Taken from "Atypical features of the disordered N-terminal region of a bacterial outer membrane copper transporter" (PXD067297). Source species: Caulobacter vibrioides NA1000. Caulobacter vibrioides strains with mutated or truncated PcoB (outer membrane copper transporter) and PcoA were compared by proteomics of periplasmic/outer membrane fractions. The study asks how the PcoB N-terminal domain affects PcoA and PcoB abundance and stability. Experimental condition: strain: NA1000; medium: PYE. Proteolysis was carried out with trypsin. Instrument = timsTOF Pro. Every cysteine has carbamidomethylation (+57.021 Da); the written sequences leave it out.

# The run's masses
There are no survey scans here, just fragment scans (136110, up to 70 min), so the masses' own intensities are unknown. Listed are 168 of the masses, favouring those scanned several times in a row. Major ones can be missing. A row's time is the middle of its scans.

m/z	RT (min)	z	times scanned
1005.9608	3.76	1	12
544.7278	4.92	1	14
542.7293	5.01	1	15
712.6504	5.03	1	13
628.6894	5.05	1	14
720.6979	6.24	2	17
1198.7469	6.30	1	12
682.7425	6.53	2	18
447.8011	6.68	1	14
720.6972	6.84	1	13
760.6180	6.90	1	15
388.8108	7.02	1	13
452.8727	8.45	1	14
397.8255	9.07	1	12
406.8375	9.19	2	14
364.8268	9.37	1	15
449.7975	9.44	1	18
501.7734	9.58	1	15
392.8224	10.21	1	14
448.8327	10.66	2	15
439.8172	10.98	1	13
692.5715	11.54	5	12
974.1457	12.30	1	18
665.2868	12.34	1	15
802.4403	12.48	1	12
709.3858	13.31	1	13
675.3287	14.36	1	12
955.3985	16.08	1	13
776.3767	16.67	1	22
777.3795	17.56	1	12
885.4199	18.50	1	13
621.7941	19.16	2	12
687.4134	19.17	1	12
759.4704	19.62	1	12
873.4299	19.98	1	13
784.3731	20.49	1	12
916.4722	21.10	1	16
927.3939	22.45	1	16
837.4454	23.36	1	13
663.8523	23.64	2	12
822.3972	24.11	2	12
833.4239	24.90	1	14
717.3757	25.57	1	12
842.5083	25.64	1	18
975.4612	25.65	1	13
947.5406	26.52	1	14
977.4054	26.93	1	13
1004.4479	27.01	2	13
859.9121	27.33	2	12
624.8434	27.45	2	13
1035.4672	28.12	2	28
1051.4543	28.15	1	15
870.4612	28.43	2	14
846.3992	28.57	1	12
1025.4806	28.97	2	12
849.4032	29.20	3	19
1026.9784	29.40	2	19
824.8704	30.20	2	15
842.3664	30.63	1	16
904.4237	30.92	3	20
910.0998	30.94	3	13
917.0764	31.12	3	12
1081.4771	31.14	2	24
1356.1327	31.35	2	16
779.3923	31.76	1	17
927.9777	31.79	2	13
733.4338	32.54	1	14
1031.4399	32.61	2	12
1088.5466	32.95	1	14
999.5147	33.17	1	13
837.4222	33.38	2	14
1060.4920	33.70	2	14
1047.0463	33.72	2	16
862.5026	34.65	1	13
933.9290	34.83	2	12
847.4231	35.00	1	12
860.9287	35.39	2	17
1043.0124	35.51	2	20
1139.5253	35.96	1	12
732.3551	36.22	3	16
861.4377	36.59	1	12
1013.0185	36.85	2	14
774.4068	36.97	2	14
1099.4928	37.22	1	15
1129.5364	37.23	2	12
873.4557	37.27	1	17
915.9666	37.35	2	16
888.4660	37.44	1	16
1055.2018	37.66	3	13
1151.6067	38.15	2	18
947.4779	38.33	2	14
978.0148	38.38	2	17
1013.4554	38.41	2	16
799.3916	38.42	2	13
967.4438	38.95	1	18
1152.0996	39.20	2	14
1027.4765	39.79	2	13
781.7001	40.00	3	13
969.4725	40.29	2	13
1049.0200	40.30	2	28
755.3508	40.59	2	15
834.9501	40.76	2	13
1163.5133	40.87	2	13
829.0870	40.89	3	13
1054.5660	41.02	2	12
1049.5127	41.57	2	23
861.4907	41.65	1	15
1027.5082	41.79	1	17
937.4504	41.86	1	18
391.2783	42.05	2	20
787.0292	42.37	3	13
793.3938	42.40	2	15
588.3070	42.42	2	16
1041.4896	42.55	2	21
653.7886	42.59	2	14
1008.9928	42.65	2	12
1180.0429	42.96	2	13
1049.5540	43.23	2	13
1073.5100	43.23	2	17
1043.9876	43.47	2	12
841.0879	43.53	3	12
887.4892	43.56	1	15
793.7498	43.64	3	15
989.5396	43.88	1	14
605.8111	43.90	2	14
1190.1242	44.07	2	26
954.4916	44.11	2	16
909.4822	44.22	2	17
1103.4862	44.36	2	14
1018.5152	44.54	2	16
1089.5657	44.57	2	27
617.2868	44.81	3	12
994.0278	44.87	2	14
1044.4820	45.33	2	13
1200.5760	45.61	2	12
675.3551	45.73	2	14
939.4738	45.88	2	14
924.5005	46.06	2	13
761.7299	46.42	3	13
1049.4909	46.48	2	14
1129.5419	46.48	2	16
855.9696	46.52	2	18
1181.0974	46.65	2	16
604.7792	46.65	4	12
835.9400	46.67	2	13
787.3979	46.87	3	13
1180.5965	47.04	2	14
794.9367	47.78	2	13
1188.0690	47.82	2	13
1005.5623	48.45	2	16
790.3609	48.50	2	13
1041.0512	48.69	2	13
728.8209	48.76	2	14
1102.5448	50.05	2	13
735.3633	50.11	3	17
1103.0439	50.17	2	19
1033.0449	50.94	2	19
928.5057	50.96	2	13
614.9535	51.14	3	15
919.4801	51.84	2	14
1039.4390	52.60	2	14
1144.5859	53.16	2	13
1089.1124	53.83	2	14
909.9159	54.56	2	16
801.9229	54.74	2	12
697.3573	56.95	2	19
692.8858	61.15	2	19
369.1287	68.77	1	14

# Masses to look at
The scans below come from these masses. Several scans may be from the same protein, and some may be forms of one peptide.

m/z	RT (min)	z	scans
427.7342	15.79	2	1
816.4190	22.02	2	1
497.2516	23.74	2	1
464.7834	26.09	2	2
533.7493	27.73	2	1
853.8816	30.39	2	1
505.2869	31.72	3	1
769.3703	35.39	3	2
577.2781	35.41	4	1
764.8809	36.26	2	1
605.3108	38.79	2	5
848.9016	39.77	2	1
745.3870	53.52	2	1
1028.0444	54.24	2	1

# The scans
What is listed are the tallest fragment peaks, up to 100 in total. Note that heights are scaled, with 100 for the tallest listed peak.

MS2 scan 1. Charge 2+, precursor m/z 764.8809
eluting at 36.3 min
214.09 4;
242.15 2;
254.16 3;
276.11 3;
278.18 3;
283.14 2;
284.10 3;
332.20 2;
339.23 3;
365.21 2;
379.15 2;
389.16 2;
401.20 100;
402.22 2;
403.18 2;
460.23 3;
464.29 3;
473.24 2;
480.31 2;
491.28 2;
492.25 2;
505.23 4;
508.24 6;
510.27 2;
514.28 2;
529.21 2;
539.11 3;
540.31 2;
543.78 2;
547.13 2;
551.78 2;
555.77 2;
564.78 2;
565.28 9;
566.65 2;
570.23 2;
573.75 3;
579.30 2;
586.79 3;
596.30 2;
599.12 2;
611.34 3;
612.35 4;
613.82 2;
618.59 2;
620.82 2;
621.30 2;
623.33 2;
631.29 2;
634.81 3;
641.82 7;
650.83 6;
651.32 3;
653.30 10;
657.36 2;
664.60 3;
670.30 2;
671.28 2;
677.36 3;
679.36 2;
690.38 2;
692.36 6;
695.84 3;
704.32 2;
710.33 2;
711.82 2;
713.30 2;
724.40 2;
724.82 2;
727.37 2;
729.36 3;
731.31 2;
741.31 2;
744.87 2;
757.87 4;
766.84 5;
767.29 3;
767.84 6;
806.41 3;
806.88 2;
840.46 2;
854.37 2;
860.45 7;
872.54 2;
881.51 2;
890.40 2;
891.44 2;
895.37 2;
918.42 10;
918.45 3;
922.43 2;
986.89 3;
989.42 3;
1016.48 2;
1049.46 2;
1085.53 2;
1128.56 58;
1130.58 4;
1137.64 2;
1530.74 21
Ions assigned: 401.20 is y4, 514.28 is y5 +I, 611.34 is y6 +P, 505.23 is b4, 403.18 is b7^2 +QGD, 918.42 is b8 +L, 508.24 is b9^2 +P, 1128.56 is b10 +I, 564.78 is b10^2, 641.82 is b12^2 +PG, 555.77 is b10-H2O^2, 464.29 is int PIPGV
Call: HMHVQGDLPIPGVE
Estimated probability: 0.75
Not ruled out: other (confidence 0.25)

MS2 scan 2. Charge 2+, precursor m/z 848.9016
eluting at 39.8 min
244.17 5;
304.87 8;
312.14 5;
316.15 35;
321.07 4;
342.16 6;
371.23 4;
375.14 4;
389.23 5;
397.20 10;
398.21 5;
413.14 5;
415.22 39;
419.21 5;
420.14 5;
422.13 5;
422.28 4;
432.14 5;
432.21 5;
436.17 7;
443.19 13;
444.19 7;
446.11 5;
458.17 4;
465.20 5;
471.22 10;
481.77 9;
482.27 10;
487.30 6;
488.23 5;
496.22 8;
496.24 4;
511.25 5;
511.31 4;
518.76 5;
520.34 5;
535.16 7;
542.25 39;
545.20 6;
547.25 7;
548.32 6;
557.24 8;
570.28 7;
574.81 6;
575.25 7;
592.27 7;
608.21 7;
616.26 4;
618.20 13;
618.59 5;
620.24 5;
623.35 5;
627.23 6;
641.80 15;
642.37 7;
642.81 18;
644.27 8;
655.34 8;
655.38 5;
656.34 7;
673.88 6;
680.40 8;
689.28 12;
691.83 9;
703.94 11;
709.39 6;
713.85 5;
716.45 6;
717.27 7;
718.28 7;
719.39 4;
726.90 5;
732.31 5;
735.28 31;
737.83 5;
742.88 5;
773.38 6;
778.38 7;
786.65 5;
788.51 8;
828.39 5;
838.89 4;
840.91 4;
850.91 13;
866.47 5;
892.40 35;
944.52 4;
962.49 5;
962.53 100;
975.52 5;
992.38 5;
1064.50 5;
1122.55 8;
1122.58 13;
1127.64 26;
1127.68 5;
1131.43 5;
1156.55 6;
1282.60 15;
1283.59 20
Ions assigned: 443.19 is y4, 542.25 is y5 +V, 655.34 is y6 +I, 962.53 is y9 +PPL, 481.77 is y9^2, 1122.55 is y10 +C, 1282.60 is y11 +C, 641.80 is y11^2, 316.15 is b3 +DSI, 415.22 is b4 +V, 575.25 is b5 +C, 735.28 is b6 +C, 944.52 is y9-H2O, 397.20 is b4-H2O, 557.24 is b5-H2O, 717.27 is b6-H2O, 547.25 is a5, 420.14 is int VCC, 482.27 is y9^2 iso1, 1283.59 is y11 iso1
Call: DSIVCCPPLIVSHAE
Estimated probability: 0.99

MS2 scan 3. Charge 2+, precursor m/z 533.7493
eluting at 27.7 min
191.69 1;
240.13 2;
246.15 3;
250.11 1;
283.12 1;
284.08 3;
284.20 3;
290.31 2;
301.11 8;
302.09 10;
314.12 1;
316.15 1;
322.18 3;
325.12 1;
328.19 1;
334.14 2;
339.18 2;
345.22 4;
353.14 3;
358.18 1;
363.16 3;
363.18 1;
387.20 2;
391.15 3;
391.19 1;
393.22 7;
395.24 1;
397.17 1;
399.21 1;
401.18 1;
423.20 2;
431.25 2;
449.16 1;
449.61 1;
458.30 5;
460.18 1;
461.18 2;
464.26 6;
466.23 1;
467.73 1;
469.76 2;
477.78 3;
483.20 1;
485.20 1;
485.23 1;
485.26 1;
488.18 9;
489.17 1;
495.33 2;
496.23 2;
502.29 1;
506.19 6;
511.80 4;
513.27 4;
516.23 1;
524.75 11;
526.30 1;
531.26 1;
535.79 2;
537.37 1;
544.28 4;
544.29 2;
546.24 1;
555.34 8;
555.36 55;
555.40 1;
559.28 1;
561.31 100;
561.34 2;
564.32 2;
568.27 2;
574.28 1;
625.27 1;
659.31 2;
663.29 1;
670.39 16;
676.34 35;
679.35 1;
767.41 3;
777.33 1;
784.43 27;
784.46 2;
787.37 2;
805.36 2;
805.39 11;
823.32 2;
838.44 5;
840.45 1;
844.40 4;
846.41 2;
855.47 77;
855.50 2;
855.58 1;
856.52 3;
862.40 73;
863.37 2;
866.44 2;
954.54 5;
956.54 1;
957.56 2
Ions assigned: 393.22 is y3 +AFR, 464.26 is y4 +A, 561.31 is y5 +P, 676.34 is y6 +D, 805.39 is y7 +E, 862.40 is y8 +G, 506.19 is b5, 544.28 is y5-NH3, 659.31 is y6-NH3, 787.37 is y7-H2O, 844.40 is y8-H2O, 488.18 is b5-H2O, 524.75 is prec-H2O^2, 240.13 is int PAA, 334.14 is int FGE, 387.20 is int PAAF
Call: GFGEDPAAFR
Estimated probability: 0.99

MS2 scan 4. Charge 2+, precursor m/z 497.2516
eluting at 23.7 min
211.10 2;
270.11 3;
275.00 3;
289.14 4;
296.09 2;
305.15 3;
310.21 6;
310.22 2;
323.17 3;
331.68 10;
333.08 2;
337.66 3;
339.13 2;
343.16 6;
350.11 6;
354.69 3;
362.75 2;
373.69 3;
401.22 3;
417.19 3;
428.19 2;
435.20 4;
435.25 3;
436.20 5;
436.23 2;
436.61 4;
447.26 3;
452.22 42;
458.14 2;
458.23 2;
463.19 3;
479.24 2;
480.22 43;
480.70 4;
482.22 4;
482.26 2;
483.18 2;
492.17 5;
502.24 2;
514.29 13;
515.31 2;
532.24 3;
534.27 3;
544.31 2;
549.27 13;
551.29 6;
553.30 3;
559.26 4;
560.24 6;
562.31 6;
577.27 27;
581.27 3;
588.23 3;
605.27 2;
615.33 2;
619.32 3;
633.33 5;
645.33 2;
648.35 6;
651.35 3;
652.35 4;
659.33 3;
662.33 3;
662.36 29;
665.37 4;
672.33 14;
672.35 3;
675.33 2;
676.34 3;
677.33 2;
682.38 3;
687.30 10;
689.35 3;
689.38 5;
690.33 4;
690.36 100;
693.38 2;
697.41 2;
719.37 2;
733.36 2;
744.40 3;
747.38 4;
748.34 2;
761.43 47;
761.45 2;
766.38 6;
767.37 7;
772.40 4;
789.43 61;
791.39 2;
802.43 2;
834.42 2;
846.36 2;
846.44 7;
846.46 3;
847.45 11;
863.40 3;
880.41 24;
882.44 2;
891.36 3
Ions assigned: 514.29 is y5, 651.35 is y6 +H, 766.38 is y7 +D, 880.41 is y8 +N, 343.16 is b3 +LND, 480.22 is b4 +H, 577.27 is b5 +P, 289.14 is b5^2, 690.36 is b6 +L, 789.43 is b7 +V, 846.44 is b8 +G, 633.33 is y6-H2O, 863.40 is y8-NH3, 463.19 is b4-NH3, 559.26 is b5-H2O, 560.24 is b5-NH3, 672.35 is b6-H2O, 772.40 is b7-NH3, 452.22 is a4, 662.36 is a6, 761.43 is a7
Call: LNDHPLVGE
Estimated probability: 0.99

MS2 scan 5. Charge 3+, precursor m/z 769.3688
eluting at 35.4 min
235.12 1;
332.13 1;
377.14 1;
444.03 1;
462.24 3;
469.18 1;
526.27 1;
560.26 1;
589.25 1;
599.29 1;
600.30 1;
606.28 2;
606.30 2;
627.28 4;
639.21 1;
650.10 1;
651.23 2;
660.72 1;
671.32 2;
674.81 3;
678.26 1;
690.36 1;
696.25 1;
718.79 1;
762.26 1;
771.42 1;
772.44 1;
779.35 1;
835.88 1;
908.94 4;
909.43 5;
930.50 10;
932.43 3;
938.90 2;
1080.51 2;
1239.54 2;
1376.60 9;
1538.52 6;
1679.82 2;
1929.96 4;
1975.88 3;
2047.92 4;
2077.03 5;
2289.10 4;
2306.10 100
Ions assigned: 930.50 is y9, 1679.82 is y16, 908.94 is y17^2 +H, 1929.96 is y18 +I, 2077.03 is y19 +F, 377.14 is b4, 627.28 is b6 +IH, 932.43 is b9 +GFT, 1239.54 is b12 +YSG, 1376.60 is b13 +H, 938.90 is b18^2, 1975.88 is b19 +V, 1080.51 is b21^2 +AL, 599.29 is a6, 2306.10 is prec
Call: GGDFIHGFTYSGHPTCAAVALK
Estimated probability: 0.90

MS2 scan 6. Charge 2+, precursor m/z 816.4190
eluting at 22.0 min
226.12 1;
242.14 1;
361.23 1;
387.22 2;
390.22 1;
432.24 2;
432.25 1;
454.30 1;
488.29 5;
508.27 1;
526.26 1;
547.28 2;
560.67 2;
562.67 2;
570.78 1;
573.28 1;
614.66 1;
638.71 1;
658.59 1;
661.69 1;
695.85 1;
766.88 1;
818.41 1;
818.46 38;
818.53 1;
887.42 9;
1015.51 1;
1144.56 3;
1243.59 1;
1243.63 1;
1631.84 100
Ions assigned: 547.28 is y5, 887.42 is y8 +PDQ, 1015.51 is y9 +K, 1144.56 is y10 +E, 1243.63 is y11 +V, 695.85 is y12^2 +F, 766.88 is y14^2 +AA, 488.29 is b5, 1631.84 is prec
Call: VAAFVEKPDQATAER
Estimated probability: 0.90

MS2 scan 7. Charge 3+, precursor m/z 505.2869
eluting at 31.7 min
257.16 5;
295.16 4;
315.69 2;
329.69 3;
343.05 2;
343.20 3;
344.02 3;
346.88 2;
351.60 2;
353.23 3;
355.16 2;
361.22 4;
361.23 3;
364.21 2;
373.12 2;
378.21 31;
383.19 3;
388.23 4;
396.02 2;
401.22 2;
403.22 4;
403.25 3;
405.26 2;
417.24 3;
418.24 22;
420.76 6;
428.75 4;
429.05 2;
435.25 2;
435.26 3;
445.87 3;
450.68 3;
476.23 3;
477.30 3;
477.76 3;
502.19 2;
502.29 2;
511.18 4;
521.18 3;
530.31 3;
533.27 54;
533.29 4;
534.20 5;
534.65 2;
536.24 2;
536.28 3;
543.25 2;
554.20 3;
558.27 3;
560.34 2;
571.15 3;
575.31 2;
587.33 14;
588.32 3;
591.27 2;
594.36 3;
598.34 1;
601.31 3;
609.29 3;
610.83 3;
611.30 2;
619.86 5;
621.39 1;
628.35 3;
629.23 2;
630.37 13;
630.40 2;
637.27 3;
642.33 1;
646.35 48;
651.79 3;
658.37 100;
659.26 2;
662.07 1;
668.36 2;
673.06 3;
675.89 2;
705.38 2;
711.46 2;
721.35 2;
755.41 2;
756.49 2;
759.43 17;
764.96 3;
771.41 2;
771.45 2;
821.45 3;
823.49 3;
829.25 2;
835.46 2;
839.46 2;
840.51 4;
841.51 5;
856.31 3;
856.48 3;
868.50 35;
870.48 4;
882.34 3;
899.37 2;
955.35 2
Ions assigned: 361.22 is y3 +SVR, 418.24 is y4 +G, 533.27 is y5 +D, 646.35 is y6 +L, 759.43 is y7 +L, 856.48 is y8 +P, 428.75 is y8^2, 675.89 is y13^2, 530.31 is b4, 587.33 is b5 +G, 658.37 is b6 +A, 329.69 is b6^2, 755.41 is b7 +P, 378.21 is b7^2, 868.50 is b8 +L, 257.16 is y2-NH3, 401.22 is y4-NH3, 628.35 is y6-H2O, 839.46 is y8-NH3, 405.26 is a3, 630.37 is a6, 840.51 is a8
Call: YIRPGAPLLDGSVR
Estimated probability: 0.99

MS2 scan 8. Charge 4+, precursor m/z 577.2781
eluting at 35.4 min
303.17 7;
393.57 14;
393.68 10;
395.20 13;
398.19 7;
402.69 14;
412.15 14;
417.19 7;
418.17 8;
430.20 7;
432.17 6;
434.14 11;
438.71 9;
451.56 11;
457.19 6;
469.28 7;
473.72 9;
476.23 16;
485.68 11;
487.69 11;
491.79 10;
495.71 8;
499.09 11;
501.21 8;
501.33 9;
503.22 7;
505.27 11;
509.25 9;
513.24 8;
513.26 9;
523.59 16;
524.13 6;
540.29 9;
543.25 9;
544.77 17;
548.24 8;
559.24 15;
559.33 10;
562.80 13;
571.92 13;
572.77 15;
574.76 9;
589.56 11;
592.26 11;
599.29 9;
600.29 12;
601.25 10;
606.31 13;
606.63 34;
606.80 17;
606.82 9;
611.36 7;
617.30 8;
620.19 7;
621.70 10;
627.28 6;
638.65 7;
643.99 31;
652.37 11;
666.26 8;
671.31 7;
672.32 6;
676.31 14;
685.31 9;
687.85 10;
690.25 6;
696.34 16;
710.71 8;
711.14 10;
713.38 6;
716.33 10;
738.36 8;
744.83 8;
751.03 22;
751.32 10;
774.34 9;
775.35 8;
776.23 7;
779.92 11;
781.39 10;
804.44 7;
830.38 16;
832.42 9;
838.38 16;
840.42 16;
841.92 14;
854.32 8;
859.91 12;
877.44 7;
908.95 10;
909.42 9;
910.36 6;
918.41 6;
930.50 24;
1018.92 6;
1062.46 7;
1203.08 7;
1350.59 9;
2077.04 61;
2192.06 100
The same neutral mass as scan 5, in a different charge state and at about the same time. Recurring here: that scan's b6, y9, y17^2 and y19.
Ions assigned: 501.33 is y5, 930.50 is y9, 562.80 is y11^2 +GH, 606.31 is y12^2 +S, 687.85 is y13^2 +Y, 738.36 is y14^2 +T, 840.42 is y16^2 +GF, 908.95 is y17^2 +H, 643.99 is y18^3 +I, 2077.04 is y19 +F, 2192.06 is y20 +D, 627.28 is b6, 548.24 is b10^2, 572.77 is prec-H2O^4, 501.21 is int PTCAA, 513.24 is int DFIH
Call: GGDFIHGFTYSGHPTCAAVALK
Estimated probability: 0.99

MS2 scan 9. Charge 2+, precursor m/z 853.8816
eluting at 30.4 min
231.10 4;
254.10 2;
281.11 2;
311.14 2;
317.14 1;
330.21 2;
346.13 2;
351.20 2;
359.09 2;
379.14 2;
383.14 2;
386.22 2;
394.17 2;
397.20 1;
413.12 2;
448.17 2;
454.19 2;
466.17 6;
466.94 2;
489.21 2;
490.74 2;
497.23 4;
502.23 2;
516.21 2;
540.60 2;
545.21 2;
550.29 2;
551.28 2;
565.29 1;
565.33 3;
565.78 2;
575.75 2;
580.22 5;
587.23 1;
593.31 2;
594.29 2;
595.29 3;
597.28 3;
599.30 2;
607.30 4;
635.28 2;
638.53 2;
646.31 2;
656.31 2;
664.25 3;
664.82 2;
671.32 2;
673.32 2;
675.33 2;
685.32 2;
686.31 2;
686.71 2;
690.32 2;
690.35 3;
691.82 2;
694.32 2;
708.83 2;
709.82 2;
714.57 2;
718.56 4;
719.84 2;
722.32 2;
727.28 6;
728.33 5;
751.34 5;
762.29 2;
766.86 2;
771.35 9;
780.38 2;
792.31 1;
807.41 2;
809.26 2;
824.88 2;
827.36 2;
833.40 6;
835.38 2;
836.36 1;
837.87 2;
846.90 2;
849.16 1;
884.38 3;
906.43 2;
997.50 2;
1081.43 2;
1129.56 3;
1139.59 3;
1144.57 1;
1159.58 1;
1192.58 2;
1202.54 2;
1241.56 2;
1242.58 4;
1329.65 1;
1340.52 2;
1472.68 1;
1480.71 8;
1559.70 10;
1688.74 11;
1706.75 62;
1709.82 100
Ions assigned: 379.14 is y4, 466.17 is y5 +S, 580.22 is y6 +N, 727.28 is y7 +F, 383.14 is b4, 597.28 is b6 +LT, 833.40 is b8 +HV, 490.74 is b9^2 +F, 664.82 is b12^2 +FNS, 1472.68 is b14 +SG, 1559.70 is b15 +S, 448.17 is y5-H2O, 722.32 is y13-H2O^2, 751.34 is y14-NH3^2, 728.33 is b14-NH3^2, 771.35 is b15-H2O^2, 1706.75 is prec
Call: MGGHLTHVFFNSSGSE
Estimated probability: 0.99

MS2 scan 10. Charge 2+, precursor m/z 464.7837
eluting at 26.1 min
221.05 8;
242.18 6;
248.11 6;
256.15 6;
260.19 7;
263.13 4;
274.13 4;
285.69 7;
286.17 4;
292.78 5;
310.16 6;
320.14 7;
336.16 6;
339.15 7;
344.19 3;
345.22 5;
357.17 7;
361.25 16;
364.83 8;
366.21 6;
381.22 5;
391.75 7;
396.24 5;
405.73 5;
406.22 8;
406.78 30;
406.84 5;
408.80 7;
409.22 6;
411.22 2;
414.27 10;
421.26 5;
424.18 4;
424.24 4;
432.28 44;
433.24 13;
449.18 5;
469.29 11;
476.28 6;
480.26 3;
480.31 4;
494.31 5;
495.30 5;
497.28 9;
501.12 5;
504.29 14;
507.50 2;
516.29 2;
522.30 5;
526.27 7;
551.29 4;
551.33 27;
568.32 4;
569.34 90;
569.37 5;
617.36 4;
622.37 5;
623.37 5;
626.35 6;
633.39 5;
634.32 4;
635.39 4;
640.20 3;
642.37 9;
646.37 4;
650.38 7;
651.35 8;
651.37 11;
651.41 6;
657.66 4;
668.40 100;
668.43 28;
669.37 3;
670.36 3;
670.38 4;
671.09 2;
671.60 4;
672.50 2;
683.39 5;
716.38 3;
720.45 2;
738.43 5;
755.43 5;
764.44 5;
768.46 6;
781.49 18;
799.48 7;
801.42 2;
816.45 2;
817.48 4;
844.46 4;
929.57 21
Ions assigned: 361.25 is y3 +TLK, 432.28 is y4 +A, 569.34 is y5 +H, 668.40 is y6 +V, 781.49 is y7 +L, 497.28 is b4, 568.32 is b5 +A, 669.37 is b6 +T, 414.27 is y4-H2O, 551.33 is y5-H2O, 651.37 is b6-H2O, 764.44 is b7-H2O, 469.29 is a4, 286.17 is int ATL, 409.22 is int VHAT
Call: FLVHATLK
Estimated probability: 0.99

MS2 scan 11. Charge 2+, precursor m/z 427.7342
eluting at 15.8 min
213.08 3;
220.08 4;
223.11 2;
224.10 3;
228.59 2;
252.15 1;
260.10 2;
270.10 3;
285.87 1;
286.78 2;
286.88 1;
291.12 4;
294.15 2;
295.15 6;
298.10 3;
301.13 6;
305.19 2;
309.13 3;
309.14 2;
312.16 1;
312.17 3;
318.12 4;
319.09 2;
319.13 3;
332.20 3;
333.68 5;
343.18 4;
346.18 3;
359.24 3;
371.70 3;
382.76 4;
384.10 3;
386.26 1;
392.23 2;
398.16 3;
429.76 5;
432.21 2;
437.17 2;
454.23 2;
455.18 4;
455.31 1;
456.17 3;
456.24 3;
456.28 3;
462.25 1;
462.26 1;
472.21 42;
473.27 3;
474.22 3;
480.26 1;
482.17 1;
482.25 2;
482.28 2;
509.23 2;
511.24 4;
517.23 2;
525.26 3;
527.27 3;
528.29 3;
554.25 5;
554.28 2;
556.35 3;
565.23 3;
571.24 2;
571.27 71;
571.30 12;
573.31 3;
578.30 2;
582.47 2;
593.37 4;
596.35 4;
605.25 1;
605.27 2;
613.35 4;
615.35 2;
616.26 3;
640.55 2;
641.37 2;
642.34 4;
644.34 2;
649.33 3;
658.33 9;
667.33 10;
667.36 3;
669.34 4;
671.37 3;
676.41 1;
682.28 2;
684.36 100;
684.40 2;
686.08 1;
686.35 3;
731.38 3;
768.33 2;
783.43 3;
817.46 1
Ions assigned: 312.17 is y2 +HR, 472.21 is y3 +C, 571.27 is y4 +V, 684.36 is y5 +L, 783.43 is y6 +V, 295.15 is y2-NH3, 455.18 is y3-NH3, 554.25 is y4-NH3, 667.33 is y5-NH3
Call: AVLVCHR
Estimated probability: 0.99

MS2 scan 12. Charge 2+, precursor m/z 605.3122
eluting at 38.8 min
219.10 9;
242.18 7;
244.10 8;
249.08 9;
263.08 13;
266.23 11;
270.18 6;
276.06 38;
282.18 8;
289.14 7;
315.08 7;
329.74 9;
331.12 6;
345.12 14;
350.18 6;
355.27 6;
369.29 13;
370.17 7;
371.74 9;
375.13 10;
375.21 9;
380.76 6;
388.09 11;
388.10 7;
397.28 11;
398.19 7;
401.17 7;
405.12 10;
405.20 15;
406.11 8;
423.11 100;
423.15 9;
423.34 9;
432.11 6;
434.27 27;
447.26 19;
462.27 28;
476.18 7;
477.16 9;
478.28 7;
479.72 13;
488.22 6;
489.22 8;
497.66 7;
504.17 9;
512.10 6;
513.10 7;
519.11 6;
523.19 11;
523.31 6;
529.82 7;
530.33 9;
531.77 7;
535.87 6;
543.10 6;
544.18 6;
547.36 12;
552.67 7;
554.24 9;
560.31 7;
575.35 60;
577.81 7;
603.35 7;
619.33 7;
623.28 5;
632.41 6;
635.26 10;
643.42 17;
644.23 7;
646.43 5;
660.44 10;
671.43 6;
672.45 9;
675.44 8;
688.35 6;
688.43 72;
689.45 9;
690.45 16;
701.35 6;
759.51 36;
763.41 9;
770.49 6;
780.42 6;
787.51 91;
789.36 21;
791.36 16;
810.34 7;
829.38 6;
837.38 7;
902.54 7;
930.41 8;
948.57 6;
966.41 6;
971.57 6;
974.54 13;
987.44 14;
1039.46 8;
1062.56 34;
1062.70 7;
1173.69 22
Ions assigned: 263.08 is y2 +DE, 423.11 is y3 +C, 635.26 is y5 +LV, 462.27 is b4, 575.35 is b5 +L, 688.43 is b6 +L, 787.51 is b7 +V, 1062.56 is b9 +CD, 531.77 is b9^2, 504.17 is y4-H2O, 770.49 is b7-NH3, 434.27 is a4, 547.36 is a5, 660.44 is a6, 759.51 is a7, 375.13 is int VCD, 397.28 is int GILL, 447.26 is int YGIL
Call: KYGILLVCDE
Estimated probability: 0.98

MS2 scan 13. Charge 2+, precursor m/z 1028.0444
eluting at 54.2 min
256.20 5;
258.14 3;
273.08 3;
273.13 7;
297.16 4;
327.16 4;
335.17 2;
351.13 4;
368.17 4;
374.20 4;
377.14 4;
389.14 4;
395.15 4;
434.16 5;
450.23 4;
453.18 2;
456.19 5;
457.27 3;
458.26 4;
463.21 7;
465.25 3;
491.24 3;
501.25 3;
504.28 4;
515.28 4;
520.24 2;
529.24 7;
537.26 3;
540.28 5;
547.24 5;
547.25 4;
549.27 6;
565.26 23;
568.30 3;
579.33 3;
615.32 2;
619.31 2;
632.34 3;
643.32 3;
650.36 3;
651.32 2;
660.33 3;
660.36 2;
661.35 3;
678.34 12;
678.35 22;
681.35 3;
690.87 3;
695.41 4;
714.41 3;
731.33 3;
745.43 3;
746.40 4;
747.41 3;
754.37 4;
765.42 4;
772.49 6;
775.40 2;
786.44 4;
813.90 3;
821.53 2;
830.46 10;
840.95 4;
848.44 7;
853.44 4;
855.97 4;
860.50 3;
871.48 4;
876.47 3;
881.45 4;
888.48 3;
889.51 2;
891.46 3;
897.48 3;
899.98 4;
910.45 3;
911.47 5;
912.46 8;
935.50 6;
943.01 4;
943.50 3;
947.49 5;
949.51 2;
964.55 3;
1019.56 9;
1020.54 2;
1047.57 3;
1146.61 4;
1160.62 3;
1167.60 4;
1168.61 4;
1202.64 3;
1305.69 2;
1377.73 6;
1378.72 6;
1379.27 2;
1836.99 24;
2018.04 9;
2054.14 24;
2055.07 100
Ions assigned: 568.30 is y5, 754.37 is y7 +AD, 853.44 is y8 +V, 910.45 is y9 +G, 1167.60 is y12 +SAV, 1377.73 is y14 +PI, 855.97 is y17^2 +GYL, 258.14 is b3 +GLS, 565.26 is b6 +SGY, 678.34 is b7 +L, 775.40 is b8 +P, 888.48 is b9 +I, 1202.64 is b13, 1836.99 is b19, 327.16 is b4-H2O, 547.25 is b6-H2O, 660.33 is b7-H2O, 2055.07 is prec, 1168.61 is y12 iso1, 1378.72 is y14 iso1
Call: GLSSGYLPISAVGVADHIVAE
Estimated probability: 0.99

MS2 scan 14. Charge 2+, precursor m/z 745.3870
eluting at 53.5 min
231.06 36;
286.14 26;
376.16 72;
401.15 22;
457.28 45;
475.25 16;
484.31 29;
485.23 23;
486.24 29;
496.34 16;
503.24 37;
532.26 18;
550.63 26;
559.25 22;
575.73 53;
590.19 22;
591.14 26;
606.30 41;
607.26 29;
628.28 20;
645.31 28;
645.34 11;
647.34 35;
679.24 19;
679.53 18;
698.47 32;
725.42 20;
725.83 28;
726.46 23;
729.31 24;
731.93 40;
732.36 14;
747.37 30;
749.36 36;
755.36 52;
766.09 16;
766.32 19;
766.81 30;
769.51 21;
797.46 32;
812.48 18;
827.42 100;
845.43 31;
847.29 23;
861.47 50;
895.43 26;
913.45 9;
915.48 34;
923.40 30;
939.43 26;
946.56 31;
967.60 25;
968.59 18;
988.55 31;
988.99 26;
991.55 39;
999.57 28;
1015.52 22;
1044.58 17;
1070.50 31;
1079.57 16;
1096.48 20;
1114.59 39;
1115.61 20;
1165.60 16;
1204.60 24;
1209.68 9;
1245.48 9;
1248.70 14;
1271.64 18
Ions assigned: 376.16 is y3 +IDE, 475.25 is y4 +V, 532.26 is y5 +G, 645.34 is y6 +I, 503.24 is b5, 732.36 is b7 +TQ, 845.43 is b8 +I, 1015.52 is b10 +IG, 1114.59 is b11 +V, 485.23 is b5-H2O, 827.42 is b8-H2O, 1209.68 is b12-H2O
Call: SSQSITQIIGVIDE
Estimated probability: 0.80
Not ruled out: other (confidence 0.20)

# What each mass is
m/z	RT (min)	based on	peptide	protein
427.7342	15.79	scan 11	AVLVCHR	mannose-1-phosphate guanylyltransferase (A0A0H3CDV9)
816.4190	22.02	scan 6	VAAFVEKPDQATAER	mannose-1-phosphate guanylyltransferase (A0A0H3CDV9)
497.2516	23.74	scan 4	LNDHPLVGE	Acetyl ornithine aminotransferase (A0A0H3CBV1)
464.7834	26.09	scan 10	FLVHATLK	PD-(D/E)xK nuclease protein (A0A0H3CAI3)
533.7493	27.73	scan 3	GFGEDPAAFR	Acetyl ornithine aminotransferase (A0A0H3CBV1)
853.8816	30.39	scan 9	MGGHLTHVFFNSSGSE	Acetyl ornithine aminotransferase (A0A0H3CBV1)
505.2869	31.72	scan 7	YIRPGAPLLDGSVR	mannose-1-phosphate guanylyltransferase (A0A0H3CDV9)
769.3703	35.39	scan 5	GGDFIHGFTYSGHPTCAAVALK	Acetyl ornithine aminotransferase (A0A0H3CBV1)
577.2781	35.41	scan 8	GGDFIHGFTYSGHPTCAAVALK	Acetyl ornithine aminotransferase (A0A0H3CBV1)
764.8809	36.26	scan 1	HMHVQGDLPIPGVE (uncertain)	Acetyl ornithine aminotransferase (A0A0H3CBV1), if the peptide is right
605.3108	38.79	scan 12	KYGILLVCDE	Acetyl ornithine aminotransferase (A0A0H3CBV1)
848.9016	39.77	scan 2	DSIVCCPPLIVSHAE	Acetyl ornithine aminotransferase (A0A0H3CBV1)
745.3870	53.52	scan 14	SSQSITQIIGVIDE (uncertain)	Methyl-accepting chemotaxis protein (A0A0H3CBW6), if the peptide is right
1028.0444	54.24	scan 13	GLSSGYLPISAVGVADHIVAE	Acetyl ornithine aminotransferase (A0A0H3CBV1)

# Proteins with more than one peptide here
- Scans 2, 3, 4, 5, 8, 9, 12 and 13: 7 peptides of Acetyl ornithine aminotransferase (CCNA_03233, A0A0H3CBV1). These scans cover residues 111-126, 196-205, 255-264, 293-313, 318-339, 368-376 and 425-439 of its 467 residues. Scan 1 may belong here too.
- Scans 6, 7 and 11: 3 peptides of mannose-1-phosphate guanylyltransferase (CCNA_03733, A0A0H3CDV9). These scans cover residues 156-169, 171-185 and 328-334 of its 436 residues.